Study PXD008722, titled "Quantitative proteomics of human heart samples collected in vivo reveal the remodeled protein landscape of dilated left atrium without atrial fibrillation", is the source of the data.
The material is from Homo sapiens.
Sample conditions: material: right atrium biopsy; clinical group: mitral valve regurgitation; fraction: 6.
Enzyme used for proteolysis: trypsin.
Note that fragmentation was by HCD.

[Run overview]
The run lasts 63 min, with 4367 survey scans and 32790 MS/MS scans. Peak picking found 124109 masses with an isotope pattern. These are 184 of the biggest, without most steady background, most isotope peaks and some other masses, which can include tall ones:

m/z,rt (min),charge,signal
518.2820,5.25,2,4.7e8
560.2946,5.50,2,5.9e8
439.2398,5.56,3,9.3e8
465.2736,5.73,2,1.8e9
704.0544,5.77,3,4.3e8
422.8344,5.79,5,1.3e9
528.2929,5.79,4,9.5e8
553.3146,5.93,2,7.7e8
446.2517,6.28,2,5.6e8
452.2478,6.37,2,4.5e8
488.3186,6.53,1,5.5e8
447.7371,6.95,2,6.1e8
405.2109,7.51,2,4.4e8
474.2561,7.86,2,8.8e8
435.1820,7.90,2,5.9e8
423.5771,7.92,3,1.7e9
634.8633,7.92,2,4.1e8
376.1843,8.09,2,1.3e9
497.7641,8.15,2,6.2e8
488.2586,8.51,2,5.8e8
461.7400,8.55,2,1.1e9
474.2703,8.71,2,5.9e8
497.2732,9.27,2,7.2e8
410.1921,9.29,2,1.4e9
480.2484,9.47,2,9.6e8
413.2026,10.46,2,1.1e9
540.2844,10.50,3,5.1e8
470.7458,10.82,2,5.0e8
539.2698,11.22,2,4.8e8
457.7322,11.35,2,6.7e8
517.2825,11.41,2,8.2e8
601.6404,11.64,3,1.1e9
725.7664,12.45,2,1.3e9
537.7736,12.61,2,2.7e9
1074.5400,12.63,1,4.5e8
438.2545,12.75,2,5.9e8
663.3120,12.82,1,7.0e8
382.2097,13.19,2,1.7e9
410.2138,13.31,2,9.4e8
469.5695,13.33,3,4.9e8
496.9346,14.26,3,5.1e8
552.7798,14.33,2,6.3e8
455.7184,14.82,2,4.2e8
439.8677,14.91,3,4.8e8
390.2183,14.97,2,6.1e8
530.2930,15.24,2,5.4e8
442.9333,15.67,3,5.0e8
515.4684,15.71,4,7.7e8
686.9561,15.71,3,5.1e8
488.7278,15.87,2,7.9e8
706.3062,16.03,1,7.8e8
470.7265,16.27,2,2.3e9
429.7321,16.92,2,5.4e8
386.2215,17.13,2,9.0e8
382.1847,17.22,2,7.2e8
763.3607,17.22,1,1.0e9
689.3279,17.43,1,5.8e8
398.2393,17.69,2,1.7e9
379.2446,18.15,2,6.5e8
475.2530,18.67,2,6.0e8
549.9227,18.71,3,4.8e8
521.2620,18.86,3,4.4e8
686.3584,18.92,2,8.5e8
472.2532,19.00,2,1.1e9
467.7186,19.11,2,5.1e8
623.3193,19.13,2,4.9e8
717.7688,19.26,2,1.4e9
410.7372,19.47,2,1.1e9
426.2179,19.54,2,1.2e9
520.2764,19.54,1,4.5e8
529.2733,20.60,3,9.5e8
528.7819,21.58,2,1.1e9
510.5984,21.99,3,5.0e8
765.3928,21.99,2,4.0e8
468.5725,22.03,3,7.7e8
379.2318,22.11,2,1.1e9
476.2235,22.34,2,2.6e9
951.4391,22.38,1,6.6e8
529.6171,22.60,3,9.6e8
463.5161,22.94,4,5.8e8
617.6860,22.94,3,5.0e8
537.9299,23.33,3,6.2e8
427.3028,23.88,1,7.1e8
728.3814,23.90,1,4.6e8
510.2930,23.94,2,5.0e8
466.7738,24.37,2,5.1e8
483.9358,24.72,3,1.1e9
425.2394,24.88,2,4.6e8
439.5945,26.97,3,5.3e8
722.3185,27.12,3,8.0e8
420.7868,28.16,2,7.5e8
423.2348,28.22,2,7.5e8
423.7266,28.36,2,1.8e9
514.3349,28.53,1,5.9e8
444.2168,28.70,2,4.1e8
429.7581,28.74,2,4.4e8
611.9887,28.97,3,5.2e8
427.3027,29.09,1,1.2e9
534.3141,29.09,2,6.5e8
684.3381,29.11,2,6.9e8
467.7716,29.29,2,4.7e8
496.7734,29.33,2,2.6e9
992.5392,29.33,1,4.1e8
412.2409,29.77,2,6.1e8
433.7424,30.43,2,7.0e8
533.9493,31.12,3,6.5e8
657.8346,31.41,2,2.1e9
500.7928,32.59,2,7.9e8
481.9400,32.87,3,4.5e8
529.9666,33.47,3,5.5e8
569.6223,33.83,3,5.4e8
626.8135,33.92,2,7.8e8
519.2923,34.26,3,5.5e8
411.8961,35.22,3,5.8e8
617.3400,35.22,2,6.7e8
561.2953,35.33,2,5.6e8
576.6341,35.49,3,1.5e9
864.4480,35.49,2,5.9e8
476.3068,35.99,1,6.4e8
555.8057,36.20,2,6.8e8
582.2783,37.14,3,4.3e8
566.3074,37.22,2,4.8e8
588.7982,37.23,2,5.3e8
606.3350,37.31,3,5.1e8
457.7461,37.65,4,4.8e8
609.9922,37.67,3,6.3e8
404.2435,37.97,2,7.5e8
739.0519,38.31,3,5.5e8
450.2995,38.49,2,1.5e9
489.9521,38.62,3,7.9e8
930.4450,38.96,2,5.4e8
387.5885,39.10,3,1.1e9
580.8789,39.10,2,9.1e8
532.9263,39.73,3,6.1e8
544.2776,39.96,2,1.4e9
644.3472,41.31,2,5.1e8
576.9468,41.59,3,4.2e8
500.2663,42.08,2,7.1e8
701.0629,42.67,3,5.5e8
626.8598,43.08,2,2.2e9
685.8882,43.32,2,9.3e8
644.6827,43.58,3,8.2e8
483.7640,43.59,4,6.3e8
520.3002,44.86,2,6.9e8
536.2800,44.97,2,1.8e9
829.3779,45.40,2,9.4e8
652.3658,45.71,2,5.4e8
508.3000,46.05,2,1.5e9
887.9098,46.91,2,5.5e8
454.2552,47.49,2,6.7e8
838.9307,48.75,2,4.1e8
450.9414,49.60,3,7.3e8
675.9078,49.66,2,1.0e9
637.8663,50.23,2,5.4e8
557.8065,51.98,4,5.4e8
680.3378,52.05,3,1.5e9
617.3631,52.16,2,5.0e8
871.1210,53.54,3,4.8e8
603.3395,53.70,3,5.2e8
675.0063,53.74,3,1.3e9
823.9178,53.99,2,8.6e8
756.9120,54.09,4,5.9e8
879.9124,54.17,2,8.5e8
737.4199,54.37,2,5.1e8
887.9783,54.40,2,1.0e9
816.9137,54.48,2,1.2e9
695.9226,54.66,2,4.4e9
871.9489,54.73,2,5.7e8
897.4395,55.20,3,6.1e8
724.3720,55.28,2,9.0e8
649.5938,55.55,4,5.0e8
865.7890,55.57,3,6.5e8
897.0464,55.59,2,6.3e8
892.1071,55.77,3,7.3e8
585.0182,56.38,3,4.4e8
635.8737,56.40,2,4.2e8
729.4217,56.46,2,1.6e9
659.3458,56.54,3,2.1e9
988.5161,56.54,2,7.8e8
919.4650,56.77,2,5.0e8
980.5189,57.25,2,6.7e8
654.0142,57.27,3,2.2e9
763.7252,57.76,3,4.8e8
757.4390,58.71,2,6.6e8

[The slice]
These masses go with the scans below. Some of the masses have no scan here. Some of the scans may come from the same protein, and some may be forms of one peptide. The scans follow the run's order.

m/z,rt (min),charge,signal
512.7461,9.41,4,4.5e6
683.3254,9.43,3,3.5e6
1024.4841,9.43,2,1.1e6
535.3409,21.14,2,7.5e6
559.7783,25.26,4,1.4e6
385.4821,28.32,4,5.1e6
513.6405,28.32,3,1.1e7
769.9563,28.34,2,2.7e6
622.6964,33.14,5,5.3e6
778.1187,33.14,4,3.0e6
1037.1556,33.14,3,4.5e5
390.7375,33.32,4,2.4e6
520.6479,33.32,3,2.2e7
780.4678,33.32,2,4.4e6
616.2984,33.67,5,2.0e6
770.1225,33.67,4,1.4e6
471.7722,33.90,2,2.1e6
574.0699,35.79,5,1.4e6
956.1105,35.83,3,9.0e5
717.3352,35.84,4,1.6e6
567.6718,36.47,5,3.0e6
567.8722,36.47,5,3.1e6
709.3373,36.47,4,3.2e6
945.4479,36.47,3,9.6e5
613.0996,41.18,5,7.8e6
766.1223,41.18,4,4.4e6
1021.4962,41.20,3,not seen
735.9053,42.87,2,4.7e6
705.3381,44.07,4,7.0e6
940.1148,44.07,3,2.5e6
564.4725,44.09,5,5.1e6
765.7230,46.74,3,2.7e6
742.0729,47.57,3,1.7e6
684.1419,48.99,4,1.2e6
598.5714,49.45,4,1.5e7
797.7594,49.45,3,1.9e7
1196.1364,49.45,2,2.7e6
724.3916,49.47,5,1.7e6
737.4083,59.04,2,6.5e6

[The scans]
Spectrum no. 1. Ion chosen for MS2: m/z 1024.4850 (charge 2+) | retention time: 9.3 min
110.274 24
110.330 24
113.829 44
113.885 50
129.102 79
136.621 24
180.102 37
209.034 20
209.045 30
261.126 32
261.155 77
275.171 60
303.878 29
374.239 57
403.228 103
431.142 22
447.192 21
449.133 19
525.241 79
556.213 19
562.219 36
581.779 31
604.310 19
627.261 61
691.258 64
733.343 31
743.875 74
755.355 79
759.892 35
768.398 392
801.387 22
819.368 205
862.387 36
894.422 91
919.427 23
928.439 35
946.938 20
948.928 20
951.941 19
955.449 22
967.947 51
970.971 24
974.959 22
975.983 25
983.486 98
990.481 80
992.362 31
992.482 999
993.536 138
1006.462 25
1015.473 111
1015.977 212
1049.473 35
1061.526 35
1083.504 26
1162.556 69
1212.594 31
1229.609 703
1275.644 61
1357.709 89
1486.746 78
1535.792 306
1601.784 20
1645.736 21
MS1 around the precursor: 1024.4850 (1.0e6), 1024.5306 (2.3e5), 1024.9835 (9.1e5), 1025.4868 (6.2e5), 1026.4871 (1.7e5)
Fragment assignments: 129.10: y1-H2O+; 261.13: b2+; 275.17: y3+; 403.23: y5+; 431.14: internal-GEDE; 447.19: b4+; 449.13: internal-M(+15.99)GED; 562.22: b5+; 627.26: b6-CH4SO+; 691.26: b6+; 733.34: y8+; 743.88: y15++; 755.36: b7-CH4SO+; 801.39: y16++; 862.39: y9+; 894.42: y18++; 967.95: y19++; 990.48: y10+; 992.48: prec-CH4SO++; 1015.47: prec-H2O++; 1015.98: prec-NH3++; 1061.53: y11+; 1212.59: y13-NH3+; 1229.61: y13+; 1357.71: y14+; 1486.75: y15+; 1601.78: y16+; 1645.74: b15+
Putative IDs:
* LM(+15.99)GEDEKPAAKENSEGAGAK | 99%

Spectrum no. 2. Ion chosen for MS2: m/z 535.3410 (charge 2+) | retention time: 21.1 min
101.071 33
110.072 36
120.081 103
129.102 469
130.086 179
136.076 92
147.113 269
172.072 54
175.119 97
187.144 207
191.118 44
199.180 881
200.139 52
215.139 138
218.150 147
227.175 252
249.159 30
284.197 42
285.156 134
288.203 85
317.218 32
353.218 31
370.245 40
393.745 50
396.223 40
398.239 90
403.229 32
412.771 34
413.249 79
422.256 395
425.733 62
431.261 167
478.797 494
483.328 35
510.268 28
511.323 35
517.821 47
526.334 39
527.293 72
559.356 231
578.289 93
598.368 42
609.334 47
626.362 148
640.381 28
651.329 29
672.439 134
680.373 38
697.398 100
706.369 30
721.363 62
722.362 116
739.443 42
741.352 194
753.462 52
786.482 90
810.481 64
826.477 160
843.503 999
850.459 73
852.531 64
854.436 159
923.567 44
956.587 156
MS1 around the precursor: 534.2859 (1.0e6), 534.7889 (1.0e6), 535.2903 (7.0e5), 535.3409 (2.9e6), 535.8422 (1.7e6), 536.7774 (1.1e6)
Fragment assignments: 129.10: y1-H2O+; 130.09: y1-NH3+; 147.11: y1+; 172.07: internal-GN; 199.18: a2+; 200.14: y2-H2O+; 218.15: y2+; 227.18: b2+; 284.20: b3+; 285.16: internal-LGN; 317.22: y3+; 370.25: a4+; 393.75: y7++; 398.24: b4+; 413.25: y4-H2O+; 422.26: y8++; 431.26: y4+; 478.80: y9++; 483.33: a5+; 511.32: b5+; 526.33: prec-H2O++; 559.36: y5+; 672.44: y6+; 753.46: b7+; 786.48: y7+; 826.48: y8-NH3+; 843.50: y8+; 852.53: b8+; 923.57: b9+; 956.59: y9+
Putative IDs:
* LLGNIKNVAK | 99%

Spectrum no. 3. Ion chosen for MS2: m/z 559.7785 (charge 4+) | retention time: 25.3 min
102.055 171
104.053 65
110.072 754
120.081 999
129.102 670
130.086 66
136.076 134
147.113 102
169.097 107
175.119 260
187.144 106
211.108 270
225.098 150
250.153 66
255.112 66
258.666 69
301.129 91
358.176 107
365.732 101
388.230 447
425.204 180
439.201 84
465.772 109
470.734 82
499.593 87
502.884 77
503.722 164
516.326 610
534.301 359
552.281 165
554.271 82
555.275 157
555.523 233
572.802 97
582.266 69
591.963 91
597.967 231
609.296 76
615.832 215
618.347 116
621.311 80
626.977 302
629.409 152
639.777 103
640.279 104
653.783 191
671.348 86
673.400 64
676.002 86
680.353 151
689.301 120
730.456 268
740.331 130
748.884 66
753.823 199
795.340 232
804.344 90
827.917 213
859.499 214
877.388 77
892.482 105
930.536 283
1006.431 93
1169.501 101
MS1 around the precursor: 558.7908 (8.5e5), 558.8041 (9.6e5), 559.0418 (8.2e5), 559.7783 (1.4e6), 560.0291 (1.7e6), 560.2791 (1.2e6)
Fragment assignments: 102.06: Imm-E; 110.07: Imm-H; 120.08: Imm-F; 136.08: Imm-Y; 175.12: y1+; 211.11: b2+; 225.10: internal-SH; 250.15: y4-NH3++; 258.67: y4++; 301.13: internal-YH; 358.18: b3+; 365.73: y6++; 388.23: y3+; 439.20: b8++; 465.77: y8++; 499.59: y12+++; 502.88: b13+++; 503.72: b9++; 516.33: y4+; 534.30: y9++; 552.28: y14+++; 554.27: a5+; 555.28: prec-H2O++++; 555.52: prec-NH3++++; 582.27: b5+; 597.97: y15+++; 615.83: y10++; 626.98: y16+++; 629.41: y5+; 653.78: b11++; 671.35: y11-H2O++; 676.00: y17+++; 680.35: y11++; 689.30: b12++; 730.46: y6+; 740.33: b7+; 748.88: y12++; 753.82: b13++; 795.34: b14-H2O++; 804.34: b14++; 827.92: y14++; 859.50: y7+; 877.39: b8+; 930.54: y8+; 1006.43: b9+; 1169.50: b10+
Putative IDs:
* LN(-17.03)FSHGTHEYHAETIKNVR | 70%

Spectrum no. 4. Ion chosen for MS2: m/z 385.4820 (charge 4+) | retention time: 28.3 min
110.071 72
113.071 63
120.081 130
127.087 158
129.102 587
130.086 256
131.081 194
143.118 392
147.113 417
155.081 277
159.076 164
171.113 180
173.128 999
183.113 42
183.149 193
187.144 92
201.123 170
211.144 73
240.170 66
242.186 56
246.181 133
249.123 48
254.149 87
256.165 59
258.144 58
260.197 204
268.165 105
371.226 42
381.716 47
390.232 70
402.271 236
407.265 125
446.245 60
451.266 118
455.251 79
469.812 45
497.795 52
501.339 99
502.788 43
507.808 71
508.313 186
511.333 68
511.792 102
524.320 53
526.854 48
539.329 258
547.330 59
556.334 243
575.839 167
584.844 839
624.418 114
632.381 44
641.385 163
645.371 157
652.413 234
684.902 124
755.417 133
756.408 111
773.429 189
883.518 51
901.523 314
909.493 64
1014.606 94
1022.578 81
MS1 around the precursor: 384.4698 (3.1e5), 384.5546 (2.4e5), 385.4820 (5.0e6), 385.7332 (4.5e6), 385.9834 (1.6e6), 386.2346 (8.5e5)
Fragment assignments: 110.07: Imm-H; 120.08: Imm-F; 127.09: internal-GP-CO; 129.10: y1-H2O+; 130.09: y1-NH3+; 131.08: internal-AS-CO; 143.12: a2+; 147.11: y1+; 155.08: internal-GP; 159.08: internal-AS; 171.11: b2+; 173.13: internal-SL-CO; 183.11: internal-SL-H2O; 183.15: internal-PI-CO; 201.12: internal-SL; 211.14: internal-PI; 242.19: y2-H2O+; 249.12: internal-TF; 258.14: b3+; 260.20: y2+; 268.17: internal-LGP; 371.23: b4+; 390.23: y10+++; 407.27: y3+; 451.27: y7++; 507.81: y8++; 508.31: y4+; 547.33: y9-H2O++; 556.33: y9++; 575.84: y10-H2O++; 584.84: y10++; 632.38: y11-H2O++; 641.39: y11++; 645.37: y5+; 684.90: y12++; 755.42: y6-H2O+; 756.41: y6-NH3+; 773.43: y6+; 883.52: y7-H2O+; 901.52: y7+; 1014.61: y8+
Putative IDs:
* VASLGPIKQHTFLK | 99%
Probable second peptide in the scan: TLRPALVGVVK, charge 3, m/z 384.92; its peaks: 246.18: y2+; 402.27: y4+; 501.34: y5+; 539.33: b5+; 652.41: b6+

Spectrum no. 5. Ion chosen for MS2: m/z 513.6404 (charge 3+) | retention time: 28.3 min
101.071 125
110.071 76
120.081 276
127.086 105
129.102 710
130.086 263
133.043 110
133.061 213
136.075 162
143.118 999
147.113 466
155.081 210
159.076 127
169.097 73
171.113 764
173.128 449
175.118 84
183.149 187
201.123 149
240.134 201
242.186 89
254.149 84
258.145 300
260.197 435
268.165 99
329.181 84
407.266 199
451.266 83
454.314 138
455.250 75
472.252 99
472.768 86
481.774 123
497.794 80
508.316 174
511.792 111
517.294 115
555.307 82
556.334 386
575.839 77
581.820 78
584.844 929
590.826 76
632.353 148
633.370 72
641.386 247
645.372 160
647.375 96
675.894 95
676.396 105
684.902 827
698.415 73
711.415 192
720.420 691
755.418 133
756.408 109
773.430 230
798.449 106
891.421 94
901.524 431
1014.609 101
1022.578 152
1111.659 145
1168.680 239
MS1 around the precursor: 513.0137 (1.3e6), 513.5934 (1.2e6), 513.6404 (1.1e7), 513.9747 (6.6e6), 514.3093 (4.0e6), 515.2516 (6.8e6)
Same neutral mass as scan 4, in a different charge state and at about the same time. Shared peaks include that scan's y6+, y7+, y7++, y8+, y9++, y10++, y11++ and y12++.
Fragment assignments: 101.07: Imm-Q; 110.07: Imm-H; 120.08: Imm-F; 127.09: internal-GP-CO; 129.10: y1-H2O+; 130.09: y1-NH3+; 143.12: a2+; 147.11: y1+; 155.08: internal-GP; 159.08: internal-AS; 171.11: b2+; 173.13: internal-SL-CO; 201.12: internal-SL; 240.13: b3-H2O+; 242.19: y2-H2O+; 258.15: b3+; 260.20: y2+; 268.17: internal-LGP; 329.18: internal-ASLG; 407.27: y3+; 451.27: y7++; 508.32: y4+; 556.33: y9++; 575.84: y10-H2O++; 584.84: y10++; 641.39: y11++; 645.37: y5+; 675.89: y12-H2O++; 676.40: y12-NH3++; 684.90: y12++; 711.42: y13-H2O++; 720.42: y13++; 755.42: y6-H2O+; 756.41: y6-NH3+; 773.43: y6+; 901.52: y7+; 1014.61: y8+; 1111.66: y9+; 1168.68: y10+
Putative IDs:
* VASLGPIKQHTFLK | 99%

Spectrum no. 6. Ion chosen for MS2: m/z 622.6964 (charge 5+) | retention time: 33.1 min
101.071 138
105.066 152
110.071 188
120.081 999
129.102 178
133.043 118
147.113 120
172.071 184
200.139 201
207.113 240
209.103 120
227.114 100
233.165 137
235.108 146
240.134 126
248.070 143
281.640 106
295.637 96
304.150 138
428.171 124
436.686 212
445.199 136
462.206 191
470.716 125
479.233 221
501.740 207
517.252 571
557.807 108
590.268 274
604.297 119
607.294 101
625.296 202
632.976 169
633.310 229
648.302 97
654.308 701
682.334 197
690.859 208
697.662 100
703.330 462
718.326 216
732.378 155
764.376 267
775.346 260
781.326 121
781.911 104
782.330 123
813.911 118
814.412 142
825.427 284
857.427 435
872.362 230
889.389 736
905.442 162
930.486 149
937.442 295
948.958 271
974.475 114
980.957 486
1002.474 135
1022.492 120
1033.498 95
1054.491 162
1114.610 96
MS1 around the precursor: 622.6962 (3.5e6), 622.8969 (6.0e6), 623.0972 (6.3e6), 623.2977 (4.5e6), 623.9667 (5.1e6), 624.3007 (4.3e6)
Fragment assignments: 101.07: Imm-Q; 110.07: Imm-H; 120.08: Imm-F; 129.10: y1-H2O+; 133.04: Imm-C(cam); 147.11: y1+; 172.07: internal-GN; 207.11: internal-FS-CO; 227.11: b2-NH3+; 235.11: internal-FS; 248.07: internal-SC(+57.02); 295.64: b4++; 436.69: b7-NH3++; 445.20: b7++; 462.21: b3+; 501.74: b8++; 557.81: y9++; 590.27: b4+; 625.30: y15+++; 654.31: y16+++; 690.86: y11++; 703.33: y17+++; 718.33: b5+; 732.38: y12-CH4SO++; 764.38: y12++; 775.35: b6+; 781.91: y13-CH4SO++; 813.91: y13++; 814.41: y13++ 13C; 825.43: y14-CH4SO++; 857.43: y14++; 872.36: b7-NH3+; 889.39: b7+; 905.44: y15-CH4SO++; 930.49: y7+; 937.44: y15++; 948.96: y16-CH4SO++; 974.48: a8+; 980.96: y16++; 1002.47: b8+; 1022.49: y17-CH4SO++; 1054.49: y17++; 1114.61: y9+
Putative IDs:
* SRW(+31.99)QQGNIFSC(+57.02)SVM(+15.99)HEALHNRFTQK | 90%

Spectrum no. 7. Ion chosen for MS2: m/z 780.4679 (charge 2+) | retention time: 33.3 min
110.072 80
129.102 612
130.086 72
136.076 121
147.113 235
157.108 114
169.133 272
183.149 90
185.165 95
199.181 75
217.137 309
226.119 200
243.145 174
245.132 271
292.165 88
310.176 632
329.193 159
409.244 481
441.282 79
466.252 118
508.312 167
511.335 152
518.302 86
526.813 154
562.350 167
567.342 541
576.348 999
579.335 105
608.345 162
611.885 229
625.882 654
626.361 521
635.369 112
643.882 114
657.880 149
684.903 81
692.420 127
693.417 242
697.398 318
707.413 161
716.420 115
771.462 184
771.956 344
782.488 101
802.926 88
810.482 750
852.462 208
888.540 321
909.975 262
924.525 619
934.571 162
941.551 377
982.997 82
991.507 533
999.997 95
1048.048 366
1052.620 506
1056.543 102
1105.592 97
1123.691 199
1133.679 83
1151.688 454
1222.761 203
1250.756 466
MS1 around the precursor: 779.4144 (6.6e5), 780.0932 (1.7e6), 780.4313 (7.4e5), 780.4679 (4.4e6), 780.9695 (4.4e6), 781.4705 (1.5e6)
Fragment assignments: 129.10: y1-H2O+; 130.09: y1-NH3+; 136.08: Imm-Y; 147.11: y1+; 243.15: internal-NK; 292.17: y2-H2O+; 310.18: y2+; 409.24: y3+; 441.28: internal-NKVV; 508.31: y4+; 511.34: b4+; 518.30: b9-NH3++; 526.81: b9++; 567.34: b10-H2O++; 576.35: b10++; 608.35: b5-H2O+; 625.88: b11++; 626.36: b5+; 693.42: y12-H2O++; 697.40: b6+; 707.41: b12++; 771.46: prec-H2O++; 771.96: prec-NH3++; 782.49: a7+; 810.48: b7+; 924.53: b8+; 934.57: y8+; 1052.62: b9+; 1123.69: a10+; 1133.68: b10-H2O+; 1151.69: b10+; 1222.76: a11+; 1250.76: b11+
Putative IDs:
* RQIIDAINKVVYK | 99%

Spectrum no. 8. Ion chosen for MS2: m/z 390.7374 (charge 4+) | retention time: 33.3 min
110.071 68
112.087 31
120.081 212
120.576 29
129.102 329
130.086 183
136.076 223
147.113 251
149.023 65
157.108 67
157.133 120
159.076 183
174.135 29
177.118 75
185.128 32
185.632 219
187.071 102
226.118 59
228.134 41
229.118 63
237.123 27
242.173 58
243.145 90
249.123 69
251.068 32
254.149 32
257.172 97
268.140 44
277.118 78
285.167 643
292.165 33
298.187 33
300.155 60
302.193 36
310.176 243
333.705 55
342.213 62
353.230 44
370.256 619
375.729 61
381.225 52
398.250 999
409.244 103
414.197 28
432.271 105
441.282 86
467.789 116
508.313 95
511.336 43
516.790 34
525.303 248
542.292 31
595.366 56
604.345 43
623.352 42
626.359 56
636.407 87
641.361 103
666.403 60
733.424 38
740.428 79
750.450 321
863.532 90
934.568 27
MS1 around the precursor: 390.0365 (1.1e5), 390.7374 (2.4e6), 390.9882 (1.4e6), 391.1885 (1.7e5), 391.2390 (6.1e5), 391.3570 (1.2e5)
The same neutral mass as scan 7, at another charge and at about the same time. Recurring here: that scan's b4+, b5+, y1+, y2+, y3+, y4+ and y8+.
Fragment assignments: 112.09: Imm-R-NH3; 129.10: y1-H2O+; 130.09: y1-NH3+; 136.08: Imm-Y; 147.11: y1+; 157.13: internal-AI-CO; 159.08: internal-DA-CO; 185.13: internal-AI; 187.07: internal-DA; 228.13: internal-IN; 229.12: internal-ID; 243.15: internal-NK; 257.17: a2+; 268.14: b2-NH3+; 285.17: b2+; 292.17: y2-H2O+; 300.16: internal-IDA; 310.18: y2+; 342.21: internal-NKV; 370.26: a3+; 375.73: y6++; 381.23: b3-NH3+; 398.25: b3+; 409.24: y3+; 414.20: internal-DAIN; 432.27: y7++; 441.28: internal-NKVV; 467.79: y8++; 508.31: y4+; 511.34: b4+; 516.79: y9-NH3++; 525.30: y9++; 626.36: b5+; 636.41: y5+; 733.42: y6-NH3+; 750.45: y6+; 863.53: y7+; 934.57: y8+
Putative IDs:
* RQIIDAINKVVYK | 99%

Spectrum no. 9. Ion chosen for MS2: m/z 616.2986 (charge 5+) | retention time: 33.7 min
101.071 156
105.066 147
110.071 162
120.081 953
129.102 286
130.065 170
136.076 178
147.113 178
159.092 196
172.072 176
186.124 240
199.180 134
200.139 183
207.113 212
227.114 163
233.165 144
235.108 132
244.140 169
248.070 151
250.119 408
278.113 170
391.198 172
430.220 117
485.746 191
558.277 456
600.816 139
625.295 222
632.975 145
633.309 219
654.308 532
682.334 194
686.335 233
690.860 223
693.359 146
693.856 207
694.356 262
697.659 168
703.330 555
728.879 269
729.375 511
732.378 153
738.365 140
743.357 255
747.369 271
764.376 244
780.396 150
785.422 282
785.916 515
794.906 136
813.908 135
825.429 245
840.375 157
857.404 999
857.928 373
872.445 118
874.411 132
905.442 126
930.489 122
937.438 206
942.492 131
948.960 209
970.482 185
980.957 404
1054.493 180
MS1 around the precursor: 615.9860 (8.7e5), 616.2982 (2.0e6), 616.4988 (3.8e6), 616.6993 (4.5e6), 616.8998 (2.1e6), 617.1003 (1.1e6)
Against scan 6, this peptide measures about 31.99 Da lighter. The peaks in common include that scan's y12++, y13++, y15++, y15+++, y16++, y16+++, y17++ and y17+++. Moved by the same mass: that scan's b3+ to 430.22, b4+ to 558.28, b5+ to 686.34, b6+ to 743.36, b7+ to 857.40.
Fragment assignments: 101.07: Imm-Q; 110.07: Imm-H; 120.08: Imm-F; 129.10: y1-H2O+; 147.11: y1+; 159.09: Imm-W; 172.07: internal-GN; 207.11: internal-FS-CO; 227.11: b2-NH3+; 235.11: internal-FS; 244.14: b2+; 248.07: internal-SC(+57.02); 430.22: b3+; 485.75: b8++; 558.28: b4+; 625.30: y15+++; 654.31: y16+++; 686.34: b5+; 690.86: y11++; 703.33: y17+++; 732.38: y12-CH4SO++; 743.36: b6+; 764.38: y12++; 813.91: y13++; 840.38: b7-NH3+; 857.40: b7+; 905.44: y15-CH4SO++; 930.49: y7+; 937.44: y15++; 942.49: a8+; 948.96: y16-CH4SO++; 970.48: b8+; 980.96: y16++; 1054.49: y17++
Putative IDs:
* SRWQQGNIFSC(+57.02)SVM(+15.99)HEALHNRFTQK | 99%

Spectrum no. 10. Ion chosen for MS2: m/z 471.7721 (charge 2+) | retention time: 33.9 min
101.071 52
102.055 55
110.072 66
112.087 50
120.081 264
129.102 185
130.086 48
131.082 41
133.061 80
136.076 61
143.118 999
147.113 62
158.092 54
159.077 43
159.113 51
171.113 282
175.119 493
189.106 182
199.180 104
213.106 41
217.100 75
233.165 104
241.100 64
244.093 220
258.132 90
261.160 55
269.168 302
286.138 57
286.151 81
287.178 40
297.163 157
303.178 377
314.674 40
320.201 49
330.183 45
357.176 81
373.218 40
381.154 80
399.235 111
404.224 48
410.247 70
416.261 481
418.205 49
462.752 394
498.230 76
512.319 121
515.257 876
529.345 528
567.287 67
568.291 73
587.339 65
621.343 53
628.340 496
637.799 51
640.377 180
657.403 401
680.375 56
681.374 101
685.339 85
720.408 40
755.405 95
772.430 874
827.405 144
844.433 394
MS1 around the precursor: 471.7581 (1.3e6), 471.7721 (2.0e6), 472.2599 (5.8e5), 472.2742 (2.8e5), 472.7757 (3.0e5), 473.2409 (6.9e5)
Fragment assignments: 101.07: Imm-Q; 112.09: Imm-R-NH3; 143.12: a2+; 158.09: y1-NH3+; 171.11: b2+; 175.12: y1+; 244.09: internal-DQ; 286.14: b3+; 286.15: y2-NH3+; 303.18: y2+; 357.18: internal-LDQ; 399.24: y3-NH3+; 416.26: y3+; 512.32: y4-NH3+; 529.35: y4+; 657.40: y5+; 755.41: y6-NH3+; 772.43: y6+
Putative IDs:
* GLDQLIQR | 90%

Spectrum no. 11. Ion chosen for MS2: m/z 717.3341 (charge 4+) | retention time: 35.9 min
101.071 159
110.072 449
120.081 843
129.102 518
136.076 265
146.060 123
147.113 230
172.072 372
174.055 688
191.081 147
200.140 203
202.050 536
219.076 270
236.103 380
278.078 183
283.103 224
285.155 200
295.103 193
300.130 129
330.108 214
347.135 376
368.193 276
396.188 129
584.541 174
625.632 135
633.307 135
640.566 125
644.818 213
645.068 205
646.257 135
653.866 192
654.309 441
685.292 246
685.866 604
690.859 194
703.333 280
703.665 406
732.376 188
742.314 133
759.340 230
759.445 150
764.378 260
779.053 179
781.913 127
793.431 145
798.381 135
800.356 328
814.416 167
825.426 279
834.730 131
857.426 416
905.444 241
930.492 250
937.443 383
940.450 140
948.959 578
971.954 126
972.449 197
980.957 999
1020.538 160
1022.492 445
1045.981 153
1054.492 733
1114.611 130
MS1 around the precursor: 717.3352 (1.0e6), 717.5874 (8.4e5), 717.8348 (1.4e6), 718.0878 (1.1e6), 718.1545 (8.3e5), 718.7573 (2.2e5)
Compared with scan 6, the neutral mass is about 243.14 Da lighter. Recurring here: scan 6's y11++, y12++, y14++, y15++, y16++, y16+++, y17++ and y17+++. Shifted by that mass: that scan's b4+ to 347.14 (b2+ here), b7+ to 646.26 (b5+ here), b8+ to 759.34 (b6+ here).
Fragment assignments: 101.07: Imm-Q; 110.07: Imm-H; 120.08: Imm-F; 129.10: y1-H2O+; 147.11: y1+; 172.07: internal-GN; 191.08: a1+; 285.16: internal-GNI; 300.13: internal-QGN; 330.11: b2-NH3+; 347.14: b2+; 646.26: b5+; 654.31: y16+++; 690.86: y11++; 703.33: y17+++; 703.67: y17+++ 13C; 732.38: y12-CH4SO++; 742.31: b6-NH3+; 759.34: b6+; 764.38: y12++; 793.43: y6+; 825.43: y14-CH4SO++; 857.43: y14++; 905.44: y15-CH4SO++; 930.49: y7+; 937.44: y15++; 948.96: y16-CH4SO++; 971.95: y16-H2O++; 972.45: y16-NH3++; 980.96: y16++; 1022.49: y17-CH4SO++; 1045.98: y17-NH3++; 1054.49: y17++; 1114.61: y9+
Putative IDs:
* W(+31.99)QQGNIFSC(+57.02)SVM(+15.99)HEALHNRFTQK | 90%

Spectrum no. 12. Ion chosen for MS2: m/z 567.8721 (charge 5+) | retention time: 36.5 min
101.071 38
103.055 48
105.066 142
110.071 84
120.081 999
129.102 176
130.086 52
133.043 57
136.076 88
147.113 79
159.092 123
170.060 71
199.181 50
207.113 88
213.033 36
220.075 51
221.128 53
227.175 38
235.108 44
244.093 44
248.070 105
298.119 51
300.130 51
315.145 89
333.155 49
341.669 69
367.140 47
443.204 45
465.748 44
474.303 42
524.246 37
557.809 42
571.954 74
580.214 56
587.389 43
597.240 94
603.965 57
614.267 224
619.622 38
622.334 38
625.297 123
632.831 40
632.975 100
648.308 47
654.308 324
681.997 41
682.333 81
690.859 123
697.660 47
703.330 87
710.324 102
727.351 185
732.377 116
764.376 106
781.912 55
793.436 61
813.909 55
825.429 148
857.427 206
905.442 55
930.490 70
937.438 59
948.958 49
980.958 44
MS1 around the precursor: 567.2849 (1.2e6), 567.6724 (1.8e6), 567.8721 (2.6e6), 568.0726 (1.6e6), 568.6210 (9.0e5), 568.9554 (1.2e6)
Fragment assignments: 101.07: Imm-Q; 110.07: Imm-H; 120.08: Imm-F; 129.10: y1-H2O+; 130.09: y1-NH3+; 133.04: Imm-C(cam); 147.11: y1+; 159.09: Imm-W; 207.11: internal-FS-CO; 220.08: internal-SC(+57.02)-CO; 235.11: internal-FS; 248.07: internal-SC(+57.02); 298.12: b2-NH3+; 300.13: internal-QGN; 315.15: b2+; 443.20: b3+; 465.75: y7++; 557.81: y9++; 571.95: y14+++; 597.24: b5-NH3+; 614.27: b5+; 622.33: y10++; 625.30: y15+++; 654.31: y16+++; 690.86: y11++; 703.33: y17+++; 710.32: b6-NH3+; 727.35: b6+; 732.38: y12-CH4SO++; 764.38: y12++; 781.91: y13-CH4SO++; 793.44: y6+; 813.91: y13++; 825.43: y14-CH4SO++; 857.43: y14++; 905.44: y15-CH4SO++; 930.49: y7+; 937.44: y15++; 948.96: y16-CH4SO++; 980.96: y16++
Putative IDs:
* WQQGNIFSC(+57.02)SVM(+15.99)HEALHNRFTQK at M+1 | 99%

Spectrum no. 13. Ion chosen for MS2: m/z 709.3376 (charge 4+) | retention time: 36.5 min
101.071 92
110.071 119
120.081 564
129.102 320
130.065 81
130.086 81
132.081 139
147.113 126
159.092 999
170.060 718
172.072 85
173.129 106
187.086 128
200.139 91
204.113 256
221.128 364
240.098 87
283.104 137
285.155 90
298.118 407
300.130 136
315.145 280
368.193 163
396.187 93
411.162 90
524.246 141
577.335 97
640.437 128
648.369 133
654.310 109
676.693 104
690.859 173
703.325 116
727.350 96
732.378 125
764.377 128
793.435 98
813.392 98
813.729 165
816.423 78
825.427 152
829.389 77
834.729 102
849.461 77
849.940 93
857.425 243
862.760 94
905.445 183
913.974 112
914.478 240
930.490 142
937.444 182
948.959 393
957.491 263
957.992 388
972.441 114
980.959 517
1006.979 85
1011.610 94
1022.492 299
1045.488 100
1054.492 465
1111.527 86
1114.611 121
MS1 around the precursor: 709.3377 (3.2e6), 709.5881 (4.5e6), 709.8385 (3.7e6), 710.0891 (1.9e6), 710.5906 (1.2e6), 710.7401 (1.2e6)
Against scan 11, the neutral mass is about 31.99 Da lighter. Recurring here: scan 11's y11++, y12++, y14++, y15++, y16++, y16+++, y17++ and y17+++. Moved by the same mass: scan 11's b2+ to 315.15, b6+ to 727.35.
Fragment assignments: 101.07: Imm-Q; 110.07: Imm-H; 120.08: Imm-F; 129.10: y1-H2O+; 130.09: y1-NH3+; 147.11: y1+; 159.09: Imm-W; 172.07: internal-GN; 285.16: internal-GNI; 298.12: b2-NH3+; 300.13: internal-QGN; 315.15: b2+; 654.31: y16+++; 690.86: y11++; 703.33: y17+++; 727.35: b6+; 732.38: y12-CH4SO++; 764.38: y12++; 793.44: y6+; 825.43: y14-CH4SO++; 857.43: y14++; 905.45: y15-CH4SO++; 930.49: y7+; 937.44: y15++; 948.96: y16-CH4SO++; 972.44: y16-NH3++; 980.96: y16++; 1022.49: y17-CH4SO++; 1045.49: y17-H2O++; 1054.49: y17++; 1114.61: y9+
Putative IDs:
* WQQGNIFSC(+57.02)SVM(+15.99)HEALHNRFTQK | 99%

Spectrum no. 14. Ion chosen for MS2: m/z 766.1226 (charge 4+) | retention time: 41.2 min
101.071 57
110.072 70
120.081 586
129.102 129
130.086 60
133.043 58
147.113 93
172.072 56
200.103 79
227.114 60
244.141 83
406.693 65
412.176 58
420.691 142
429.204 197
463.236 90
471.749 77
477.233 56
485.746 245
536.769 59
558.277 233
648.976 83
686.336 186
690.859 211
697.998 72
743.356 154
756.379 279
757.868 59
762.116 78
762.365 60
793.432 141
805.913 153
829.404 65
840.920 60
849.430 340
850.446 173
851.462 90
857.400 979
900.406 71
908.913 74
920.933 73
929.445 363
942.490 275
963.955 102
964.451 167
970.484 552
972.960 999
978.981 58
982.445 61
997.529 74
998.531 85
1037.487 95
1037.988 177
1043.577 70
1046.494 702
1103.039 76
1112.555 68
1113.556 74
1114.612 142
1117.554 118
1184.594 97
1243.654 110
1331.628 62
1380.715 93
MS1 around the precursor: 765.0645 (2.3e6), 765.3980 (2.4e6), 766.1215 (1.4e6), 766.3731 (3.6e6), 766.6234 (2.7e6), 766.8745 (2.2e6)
Relative to scan 9, this peptide measures about 16.00 Da lighter. The peaks in common include scan 9's b4+, b5+, b6+, b7+, b8+, b8++, y1+ and y11++. Shifted by that mass, divided by the ion's charge: that scan's y12++ to 756.38, y13++ to 805.91, y15++ to 929.45, y16++ to 972.96, y16+++ to 648.98.
Fragment assignments: 101.07: Imm-Q; 110.07: Imm-H; 120.08: Imm-F; 129.10: y1-H2O+; 130.09: y1-NH3+; 133.04: Imm-C(cam); 147.11: y1+; 172.07: internal-GN; 227.11: b2-NH3+; 244.14: b2+; 420.69: b7-NH3++; 429.20: b7++; 477.23: b8-NH3++; 485.75: b8++; 558.28: b4+; 648.98: y16+++; 686.34: b5+; 690.86: y11++; 698.00: y17+++; 743.36: b6+; 756.38: y12++; 793.43: y6+; 805.91: y13++; 829.40: a7+; 840.92: y14-NH3++; 849.43: y14++; 857.40: b7+; 920.93: y15-NH3++; 929.45: y15++; 942.49: a8+; 963.96: y16-H2O++; 964.45: y16-NH3++; 970.48: b8+; 972.96: y16++; 1037.49: y17-H2O++; 1037.99: y17-NH3++; 1043.58: y8+; 1046.49: y17++; 1103.04: y18++; 1114.61: y9+; 1117.55: b9+; 1243.65: y10+; 1380.72: y11+
Putative IDs:
* SRWQQGNIFSC(+57.02)SVMHEALHNRFTQK | 99%

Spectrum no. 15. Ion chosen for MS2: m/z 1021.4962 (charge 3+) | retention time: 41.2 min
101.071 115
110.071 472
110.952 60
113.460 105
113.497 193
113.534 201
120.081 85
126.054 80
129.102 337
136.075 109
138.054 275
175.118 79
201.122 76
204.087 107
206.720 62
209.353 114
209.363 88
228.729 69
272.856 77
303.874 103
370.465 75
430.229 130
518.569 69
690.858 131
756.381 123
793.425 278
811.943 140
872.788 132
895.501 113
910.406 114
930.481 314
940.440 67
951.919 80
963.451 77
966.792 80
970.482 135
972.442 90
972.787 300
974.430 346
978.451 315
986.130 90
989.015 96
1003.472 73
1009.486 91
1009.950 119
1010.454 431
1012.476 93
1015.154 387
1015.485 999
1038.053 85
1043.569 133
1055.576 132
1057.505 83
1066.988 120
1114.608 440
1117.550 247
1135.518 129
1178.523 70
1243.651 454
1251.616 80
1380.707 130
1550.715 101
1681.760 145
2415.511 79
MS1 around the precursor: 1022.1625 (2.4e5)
Fragment assignments: 101.07: Imm-Q; 110.07: Imm-H; 120.08: Imm-F; 129.10: y1-H2O+; 690.86: y11++; 756.38: y12++; 793.43: y6+; 930.48: y7+; 970.48: b8+; 974.43: b16++; 1009.95: b17++; 1010.45: b17++ 13C; 1015.15: prec-H2O+++; 1015.49: prec-NH3+++; 1043.57: y8+; 1114.61: y9+; 1117.55: b9+; 1243.65: y10+; 1380.71: y11+; 1550.72: b13+; 1681.76: b14+
Putative IDs:
* SRWQQGNIFSC(+57.02)SVMHEALHNRFTQK at M+1 | 90%

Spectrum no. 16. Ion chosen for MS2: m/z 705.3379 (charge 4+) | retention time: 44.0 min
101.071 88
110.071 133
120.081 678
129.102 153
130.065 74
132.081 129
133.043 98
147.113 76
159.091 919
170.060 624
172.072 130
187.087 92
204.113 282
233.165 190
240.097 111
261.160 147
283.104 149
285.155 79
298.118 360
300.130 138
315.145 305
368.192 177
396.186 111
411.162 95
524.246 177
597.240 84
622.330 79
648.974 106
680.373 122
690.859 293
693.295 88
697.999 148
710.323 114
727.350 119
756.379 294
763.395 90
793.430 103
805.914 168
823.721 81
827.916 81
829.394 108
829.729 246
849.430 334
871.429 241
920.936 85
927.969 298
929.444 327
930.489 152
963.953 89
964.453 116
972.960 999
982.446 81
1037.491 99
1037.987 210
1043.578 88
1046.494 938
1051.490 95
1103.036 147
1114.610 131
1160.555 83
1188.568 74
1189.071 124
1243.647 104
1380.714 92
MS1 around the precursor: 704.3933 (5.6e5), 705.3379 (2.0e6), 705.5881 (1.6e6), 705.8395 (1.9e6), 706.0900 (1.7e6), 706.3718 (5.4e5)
Against scan 13, this peptide measures about 16.00 Da lighter. The peaks in common include scan 13's b2+, b6+, y1+, y6+, y7+, y9+ and y11++. Shifted by that mass, divided by the ion's charge: that scan's y12++ to 756.38, y14++ to 849.43, y15++ to 929.44, y16++ to 972.96, y16+++ to 648.97.
Fragment assignments: 101.07: Imm-Q; 110.07: Imm-H; 120.08: Imm-F; 129.10: y1-H2O+; 133.04: Imm-C(cam); 147.11: y1+; 159.09: Imm-W; 172.07: internal-GN; 233.17: internal-IF-CO; 261.16: internal-IF; 285.16: internal-GNI; 298.12: b2-NH3+; 300.13: internal-QGN; 315.15: b2+; 597.24: b5-NH3+; 622.33: y10++; 648.97: y16+++; 690.86: y11++; 698.00: y17+++; 710.32: b6-NH3+; 727.35: b6+; 756.38: y12++; 793.43: y6+; 805.91: y13++; 849.43: y14++; 920.94: y15-NH3++; 929.44: y15++; 930.49: y7+; 963.95: y16-H2O++; 964.45: y16-NH3++; 972.96: y16++; 1037.49: y17-H2O++; 1037.99: y17-NH3++; 1043.58: y8+; 1046.49: y17++; 1103.04: y18++; 1114.61: y9+; 1188.57: y20++; 1189.07: y20++ 13C; 1243.65: y10+; 1380.71: y11+
Putative IDs:
* WQQGNIFSC(+57.02)SVMHEALHNRFTQK | 99%

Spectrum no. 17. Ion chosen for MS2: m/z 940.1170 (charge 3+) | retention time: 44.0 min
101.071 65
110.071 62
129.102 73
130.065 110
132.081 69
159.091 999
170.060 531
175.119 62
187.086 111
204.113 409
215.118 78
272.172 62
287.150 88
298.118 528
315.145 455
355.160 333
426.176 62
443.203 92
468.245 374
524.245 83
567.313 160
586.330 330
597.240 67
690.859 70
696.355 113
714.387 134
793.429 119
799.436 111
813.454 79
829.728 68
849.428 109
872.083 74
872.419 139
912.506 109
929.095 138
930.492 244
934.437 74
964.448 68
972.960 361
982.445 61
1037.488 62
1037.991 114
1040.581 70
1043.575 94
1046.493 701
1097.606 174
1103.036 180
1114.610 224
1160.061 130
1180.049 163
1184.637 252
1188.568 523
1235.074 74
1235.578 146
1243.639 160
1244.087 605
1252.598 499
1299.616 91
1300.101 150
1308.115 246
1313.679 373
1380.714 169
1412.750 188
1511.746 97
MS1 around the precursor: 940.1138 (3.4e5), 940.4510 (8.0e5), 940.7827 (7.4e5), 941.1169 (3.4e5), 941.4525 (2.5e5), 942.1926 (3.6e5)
Same neutral mass as scan 16, in a different charge state and at about the same time. The peaks in common include that scan's y9+, y11+, y11++, y14++, y16++, y17++, y18++ and y20++.
Fragment assignments: 101.07: Imm-Q; 110.07: Imm-H; 129.10: y1-H2O+; 159.09: Imm-W; 287.15: a2+; 298.12: b2-NH3+; 315.15: b2+; 426.18: b3-NH3+; 443.20: b3+; 597.24: b5-NH3+; 690.86: y11++; 793.43: y6+; 849.43: y14++; 930.49: y7+; 934.44: prec-NH3+++; 964.45: y16-NH3++; 972.96: y16++; 1037.49: y17-H2O++; 1037.99: y17-H2O++ 13C; 1043.58: y8+; 1046.49: y17++; 1103.04: y18++; 1114.61: y9+; 1160.06: y19++; 1180.05: y20-NH3++; 1188.57: y20++; 1244.09: y21-NH3++; 1252.60: y21++; 1308.12: y22-NH3++; 1380.71: y11+; 1511.75: y12+
Putative IDs:
* WQQGNIFSC(+57.02)SVMHEALHNRFTQK | 99%

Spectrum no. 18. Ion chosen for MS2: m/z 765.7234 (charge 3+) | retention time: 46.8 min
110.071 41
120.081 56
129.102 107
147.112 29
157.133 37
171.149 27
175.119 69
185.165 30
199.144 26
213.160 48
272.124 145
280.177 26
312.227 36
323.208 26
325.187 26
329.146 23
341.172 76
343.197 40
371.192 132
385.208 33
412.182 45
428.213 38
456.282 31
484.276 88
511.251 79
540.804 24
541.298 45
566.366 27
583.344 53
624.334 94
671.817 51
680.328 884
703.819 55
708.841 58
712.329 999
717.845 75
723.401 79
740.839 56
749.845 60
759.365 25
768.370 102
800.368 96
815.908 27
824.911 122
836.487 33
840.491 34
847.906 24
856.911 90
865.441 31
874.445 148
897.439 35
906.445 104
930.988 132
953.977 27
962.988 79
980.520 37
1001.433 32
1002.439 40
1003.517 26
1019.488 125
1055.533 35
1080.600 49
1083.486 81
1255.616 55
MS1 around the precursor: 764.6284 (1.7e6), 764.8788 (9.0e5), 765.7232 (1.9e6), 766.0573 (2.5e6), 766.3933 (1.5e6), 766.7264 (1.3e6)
Fragment assignments: 120.08: Imm-F; 171.15: internal-VV-CO; 175.12: y1+; 185.17: internal-VI-CO; 199.14: internal-VV; 213.16: internal-VI; 272.12: b3+; 312.23: internal-VVI; 343.20: a4+; 371.19: b4+; 456.28: a5+; 484.28: b5+; 583.34: b6+; 712.33: y12-H2O++; 717.85: y13-CH4SO++; 740.84: y13-H2O++; 749.85: y13++; 768.37: y14-CH4SO++; 800.37: y14++; 824.91: y15-CH4SO++; 836.49: b9-H2O+; 847.91: y15-H2O++; 856.91: y15++; 874.45: y16-CH4SO++; 897.44: y16-H2O++; 906.45: y16++; 930.99: y17-CH4SO++; 953.98: y17-H2O++; 962.99: y17++; 1003.52: y18-H2O++; 1019.49: y10-CH4SO+; 1083.49: y10+
Putative IDs:
* GDVVIVLTGW(+15.99)RPGSGFTNTM(+15.99)R | 25%
* GDVVIVLTGW(+15.99)RP(+15.99)GSGFTNTMR | 10%

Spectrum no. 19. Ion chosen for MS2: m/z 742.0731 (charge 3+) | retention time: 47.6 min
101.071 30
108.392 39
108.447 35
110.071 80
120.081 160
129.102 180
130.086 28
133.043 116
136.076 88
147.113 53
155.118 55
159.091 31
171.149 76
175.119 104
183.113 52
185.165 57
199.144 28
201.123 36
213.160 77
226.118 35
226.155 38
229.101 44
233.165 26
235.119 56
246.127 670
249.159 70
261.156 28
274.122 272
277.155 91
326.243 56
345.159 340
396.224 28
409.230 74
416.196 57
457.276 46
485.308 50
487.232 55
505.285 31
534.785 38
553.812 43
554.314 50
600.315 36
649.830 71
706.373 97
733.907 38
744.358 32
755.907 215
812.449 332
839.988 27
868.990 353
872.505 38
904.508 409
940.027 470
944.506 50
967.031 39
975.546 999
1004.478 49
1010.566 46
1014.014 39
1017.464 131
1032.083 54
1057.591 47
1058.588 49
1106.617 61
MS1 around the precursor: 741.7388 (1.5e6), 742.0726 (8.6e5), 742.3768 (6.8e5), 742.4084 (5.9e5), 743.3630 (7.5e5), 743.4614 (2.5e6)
Fragment assignments: 101.07: Imm-Q; 110.07: Imm-H; 133.04: a1+; 175.12: y1+; 185.17: internal-IV-CO; 213.16: internal-IV; 246.13: a2+; 274.12: b2+; 326.24: internal-LIV; 345.16: b3+; 416.20: b4+; 487.23: b5+; 534.79: y10++; 600.32: b6+; 649.83: y12++; 706.37: y13++; 755.91: y14++; 812.45: y15++; 868.99: y16++; 904.51: y17++; 940.03: y18++; 967.03: y19-NH3++; 975.55: y19++; 1032.08: y20++
Putative IDs:
* C(+57.02)LAAALIVLTESGRSAHQVAR at M+1 | 99%

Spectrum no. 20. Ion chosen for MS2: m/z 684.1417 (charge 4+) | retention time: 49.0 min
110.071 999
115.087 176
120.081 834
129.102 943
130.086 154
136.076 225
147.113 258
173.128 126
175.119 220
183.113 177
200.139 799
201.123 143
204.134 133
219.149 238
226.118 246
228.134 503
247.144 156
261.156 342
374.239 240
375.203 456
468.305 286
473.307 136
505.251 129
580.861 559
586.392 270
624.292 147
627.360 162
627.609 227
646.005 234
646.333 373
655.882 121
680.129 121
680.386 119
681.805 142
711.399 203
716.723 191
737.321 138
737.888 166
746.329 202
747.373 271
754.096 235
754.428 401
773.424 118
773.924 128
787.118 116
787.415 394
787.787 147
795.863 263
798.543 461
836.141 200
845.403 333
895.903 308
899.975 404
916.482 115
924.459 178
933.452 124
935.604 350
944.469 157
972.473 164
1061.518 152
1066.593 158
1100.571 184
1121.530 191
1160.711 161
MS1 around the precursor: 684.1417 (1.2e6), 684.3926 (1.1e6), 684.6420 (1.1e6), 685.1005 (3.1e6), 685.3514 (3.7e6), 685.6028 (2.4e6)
Fragment assignments: 110.07: Imm-H; 120.08: Imm-F; 129.10: y1-H2O+; 130.09: y1-NH3+; 147.11: y1+; 200.14: a2+; 204.13: y2+; 219.15: internal-FV-CO; 226.12: internal-PQ; 228.13: b2+; 247.14: internal-FV; 261.16: y3+; 374.24: y4+; 375.20: b3+; 468.31: y9++; 473.31: y5+; 580.86: y11++; 586.39: y6+; 627.36: y24++++; 627.61: y24++++ 13C; 646.01: b18+++; 646.33: b18+++ 13C; 711.40: y21+++; 716.72: b20+++; 737.89: b14++; 754.10: y22+++; 754.43: y22+++ 13C; 787.12: y23+++; 787.42: b15++; 798.54: y8+; 836.14: y24+++; 899.98: b17++; 935.60: y9+; 1066.59: y21++; 1160.71: y11+
Putative IDs:
* NLFVKSAGSRIEDGVPQHLVLVLGGK | 99%

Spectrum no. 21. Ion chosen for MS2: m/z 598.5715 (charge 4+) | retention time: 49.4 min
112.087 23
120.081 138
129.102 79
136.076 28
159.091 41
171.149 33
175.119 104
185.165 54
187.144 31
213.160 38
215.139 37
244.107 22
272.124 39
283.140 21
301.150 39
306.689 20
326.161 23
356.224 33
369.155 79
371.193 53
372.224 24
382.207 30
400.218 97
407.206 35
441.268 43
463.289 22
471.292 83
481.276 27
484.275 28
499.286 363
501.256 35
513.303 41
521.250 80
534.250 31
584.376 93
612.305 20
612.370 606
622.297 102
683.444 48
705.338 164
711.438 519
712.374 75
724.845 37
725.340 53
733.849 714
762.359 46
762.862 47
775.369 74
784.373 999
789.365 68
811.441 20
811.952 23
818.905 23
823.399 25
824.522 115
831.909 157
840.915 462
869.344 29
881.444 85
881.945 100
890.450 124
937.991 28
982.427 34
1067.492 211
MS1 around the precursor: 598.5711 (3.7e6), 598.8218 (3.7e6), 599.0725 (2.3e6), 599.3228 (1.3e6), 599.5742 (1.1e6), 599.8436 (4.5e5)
Fragment assignments: 112.09: Imm-R-NH3; 120.08: Imm-F; 159.09: Imm-W; 175.12: y1+; 185.17: internal-VI-CO; 187.14: internal-LT-CO; 213.16: internal-VI; 215.14: internal-LT; 244.11: internal-GW; 272.12: internal-GDV; 283.14: b3-H2O+; 301.15: b3+; 306.69: b6++; 356.22: b7++; 371.19: internal-GDVV; 372.22: a4+; 382.21: b4-H2O+; 400.22: b4+; 407.21: y3+; 463.29: b9++; 471.29: a5+; 481.28: b5-H2O+; 499.29: b5+; 501.26: internal-TGWR; 521.25: y4+; 534.25: y10++; 584.38: a6+; 612.31: y11++; 612.37: b6+; 622.30: y5+; 683.44: a7+; 705.34: y12++; 711.44: b7+; 724.85: y13-H2O++; 725.34: y13-NH3++; 733.85: y13++; 775.37: y14-H2O++; 784.37: y14++; 811.95: b16++; 824.52: b8+; 831.91: y15-H2O++; 840.92: y15++; 881.44: y16-H2O++; 881.95: y16-H2O++ 13C; 890.45: y16++; 937.99: y17-H2O++; 1067.49: y10+
Putative IDs:
* KGDVVIVLTGWRPGSGFTNTMR | 99%

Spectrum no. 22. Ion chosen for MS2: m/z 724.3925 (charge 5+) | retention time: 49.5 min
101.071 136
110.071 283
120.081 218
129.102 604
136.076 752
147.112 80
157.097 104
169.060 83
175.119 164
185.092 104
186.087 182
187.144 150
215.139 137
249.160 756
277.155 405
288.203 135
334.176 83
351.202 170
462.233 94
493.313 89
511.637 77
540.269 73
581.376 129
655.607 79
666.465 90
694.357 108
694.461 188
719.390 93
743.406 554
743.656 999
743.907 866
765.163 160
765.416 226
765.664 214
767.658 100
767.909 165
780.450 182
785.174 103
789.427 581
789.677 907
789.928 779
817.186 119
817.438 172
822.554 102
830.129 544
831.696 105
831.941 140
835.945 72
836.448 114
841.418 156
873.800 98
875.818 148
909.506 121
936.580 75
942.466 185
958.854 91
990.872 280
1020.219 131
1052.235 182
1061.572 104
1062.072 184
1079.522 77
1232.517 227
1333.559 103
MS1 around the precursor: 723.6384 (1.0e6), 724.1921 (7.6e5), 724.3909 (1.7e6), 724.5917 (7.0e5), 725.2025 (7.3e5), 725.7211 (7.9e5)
Fragment assignments: 101.07: Imm-Q; 110.07: Imm-H; 120.08: Imm-F; 136.08: Imm-Y; 175.12: y1+; 249.16: a2+; 277.16: b2+; 334.18: b3+; 462.23: b4+; 830.13: y22+++; 875.82: y23+++; 909.51: y24+++; 990.87: y26+++; 1052.24: y28+++
Putative IDs:
* YLGQPSPFTHPHLLRPGEVTPGLSQVEYALRR at M+2 | 85%

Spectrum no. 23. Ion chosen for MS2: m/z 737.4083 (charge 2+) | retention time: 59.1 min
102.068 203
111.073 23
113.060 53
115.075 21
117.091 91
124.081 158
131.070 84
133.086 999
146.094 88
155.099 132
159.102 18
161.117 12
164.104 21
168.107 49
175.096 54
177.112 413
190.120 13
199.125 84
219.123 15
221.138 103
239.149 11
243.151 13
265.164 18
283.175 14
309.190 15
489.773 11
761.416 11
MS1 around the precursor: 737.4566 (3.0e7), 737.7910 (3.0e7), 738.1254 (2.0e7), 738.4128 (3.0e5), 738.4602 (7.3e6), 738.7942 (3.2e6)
Fragment assignments: 761.42: y7+
Putative IDs:
* C(+57.02)LAAALIVLTESGR | 60%

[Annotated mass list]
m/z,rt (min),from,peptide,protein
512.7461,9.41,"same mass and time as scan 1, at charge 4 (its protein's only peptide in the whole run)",LM(+15.99)GEDEKPAAKENSEGAGAK,PFDN2 (rests on one peptide)
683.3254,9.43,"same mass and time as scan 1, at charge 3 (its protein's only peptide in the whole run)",LM(+15.99)GEDEKPAAKENSEGAGAK,PFDN2 (rests on one peptide)
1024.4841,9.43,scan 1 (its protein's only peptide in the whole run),LM(+15.99)GEDEKPAAKENSEGAGAK,PFDN2 (rests on one peptide)
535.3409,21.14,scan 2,LLGNIKNVAK,FKBP3
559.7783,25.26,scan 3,LN(-17.03)FSHGTHEYHAETIKNVR (uncertain),"PKM, if the peptide is right"
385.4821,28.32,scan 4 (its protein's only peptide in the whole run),VASLGPIKQHTFLK,NDUFAF7 (rests on one peptide)
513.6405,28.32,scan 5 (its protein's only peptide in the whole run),VASLGPIKQHTFLK,NDUFAF7 (rests on one peptide)
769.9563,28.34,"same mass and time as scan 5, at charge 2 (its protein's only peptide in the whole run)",VASLGPIKQHTFLK,NDUFAF7 (rests on one peptide)
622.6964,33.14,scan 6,SRW(+31.99)QQGNIFSC(+57.02)SVM(+15.99)HEALHNRFTQK,IGHG3
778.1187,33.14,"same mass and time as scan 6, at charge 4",SRW(+31.99)QQGNIFSC(+57.02)SVM(+15.99)HEALHNRFTQK,IGHG3
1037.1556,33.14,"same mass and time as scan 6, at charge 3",SRW(+31.99)QQGNIFSC(+57.02)SVM(+15.99)HEALHNRFTQK,IGHG3
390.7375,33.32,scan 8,RQIIDAINKVVYK,COL6A3
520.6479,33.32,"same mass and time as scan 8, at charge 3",RQIIDAINKVVYK,COL6A3
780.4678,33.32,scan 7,RQIIDAINKVVYK,COL6A3
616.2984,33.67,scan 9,SRWQQGNIFSC(+57.02)SVM(+15.99)HEALHNRFTQK,IGHG3
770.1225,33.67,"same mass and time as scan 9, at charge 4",SRWQQGNIFSC(+57.02)SVM(+15.99)HEALHNRFTQK,IGHG3
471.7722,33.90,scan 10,GLDQLIQR,-
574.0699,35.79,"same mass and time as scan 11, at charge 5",W(+31.99)QQGNIFSC(+57.02)SVM(+15.99)HEALHNRFTQK,IGHG3
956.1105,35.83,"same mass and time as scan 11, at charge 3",W(+31.99)QQGNIFSC(+57.02)SVM(+15.99)HEALHNRFTQK,IGHG3
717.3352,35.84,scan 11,W(+31.99)QQGNIFSC(+57.02)SVM(+15.99)HEALHNRFTQK,IGHG3
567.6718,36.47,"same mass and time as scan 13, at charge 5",WQQGNIFSC(+57.02)SVM(+15.99)HEALHNRFTQK,IGHG3
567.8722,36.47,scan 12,WQQGNIFSC(+57.02)SVM(+15.99)HEALHNRFTQK at M+1,IGHG3
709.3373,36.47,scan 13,WQQGNIFSC(+57.02)SVM(+15.99)HEALHNRFTQK,IGHG3
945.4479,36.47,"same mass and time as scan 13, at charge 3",WQQGNIFSC(+57.02)SVM(+15.99)HEALHNRFTQK,IGHG3
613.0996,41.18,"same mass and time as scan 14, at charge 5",SRWQQGNIFSC(+57.02)SVMHEALHNRFTQK,IGHG3
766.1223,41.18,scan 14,SRWQQGNIFSC(+57.02)SVMHEALHNRFTQK,IGHG3
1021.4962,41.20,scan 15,SRWQQGNIFSC(+57.02)SVMHEALHNRFTQK at M+1,IGHG3
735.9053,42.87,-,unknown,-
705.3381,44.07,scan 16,WQQGNIFSC(+57.02)SVMHEALHNRFTQK,IGHG3
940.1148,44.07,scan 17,WQQGNIFSC(+57.02)SVMHEALHNRFTQK,IGHG3
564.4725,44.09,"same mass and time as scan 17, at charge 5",WQQGNIFSC(+57.02)SVMHEALHNRFTQK,IGHG3
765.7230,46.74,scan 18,GDVVIVLTGW(+15.99)RPGSGFTNTM(+15.99)R (only a guess),"PKM, if the peptide is right"
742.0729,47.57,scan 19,C(+57.02)LAAALIVLTESGRSAHQVAR at M+1,a variant or close relative of PKM
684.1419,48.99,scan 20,NLFVKSAGSRIEDGVPQHLVLVLGGK,COL6A3
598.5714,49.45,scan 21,KGDVVIVLTGWRPGSGFTNTMR,PKM
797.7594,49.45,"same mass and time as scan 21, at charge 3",KGDVVIVLTGWRPGSGFTNTMR,PKM
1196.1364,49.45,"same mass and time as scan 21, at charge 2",KGDVVIVLTGWRPGSGFTNTMR,PKM
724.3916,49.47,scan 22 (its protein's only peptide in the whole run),YLGQPSPFTHPHLLRPGEVTPGLSQVEYALRR at M+2,XPNPEP3 (rests on one peptide)
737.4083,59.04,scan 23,C(+57.02)LAAALIVLTESGR (uncertain),"a variant or close relative of PKM, if the peptide is right"

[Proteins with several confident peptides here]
- Scans 6, 9, 11, 12, 13, 14, 15, 16 and 17: 2 peptides of Immunoglobulin heavy constant gamma 3 (IGHG3, P01860). These scans cover residues 345-369 of its 446 residues.
- Scans 7, 8 and 20: 2 peptides of Collagen alpha-3(VI) chain (COL6A3, P12111). These scans cover residues 1526-1551 and 1700-1712 of its 3177 residues.
- Scans 19 and 21: 2 peptides of Pyruvate kinase PKM (PKM, P14618) or of its close relatives. Scans 3, 18 and 23 may belong here too.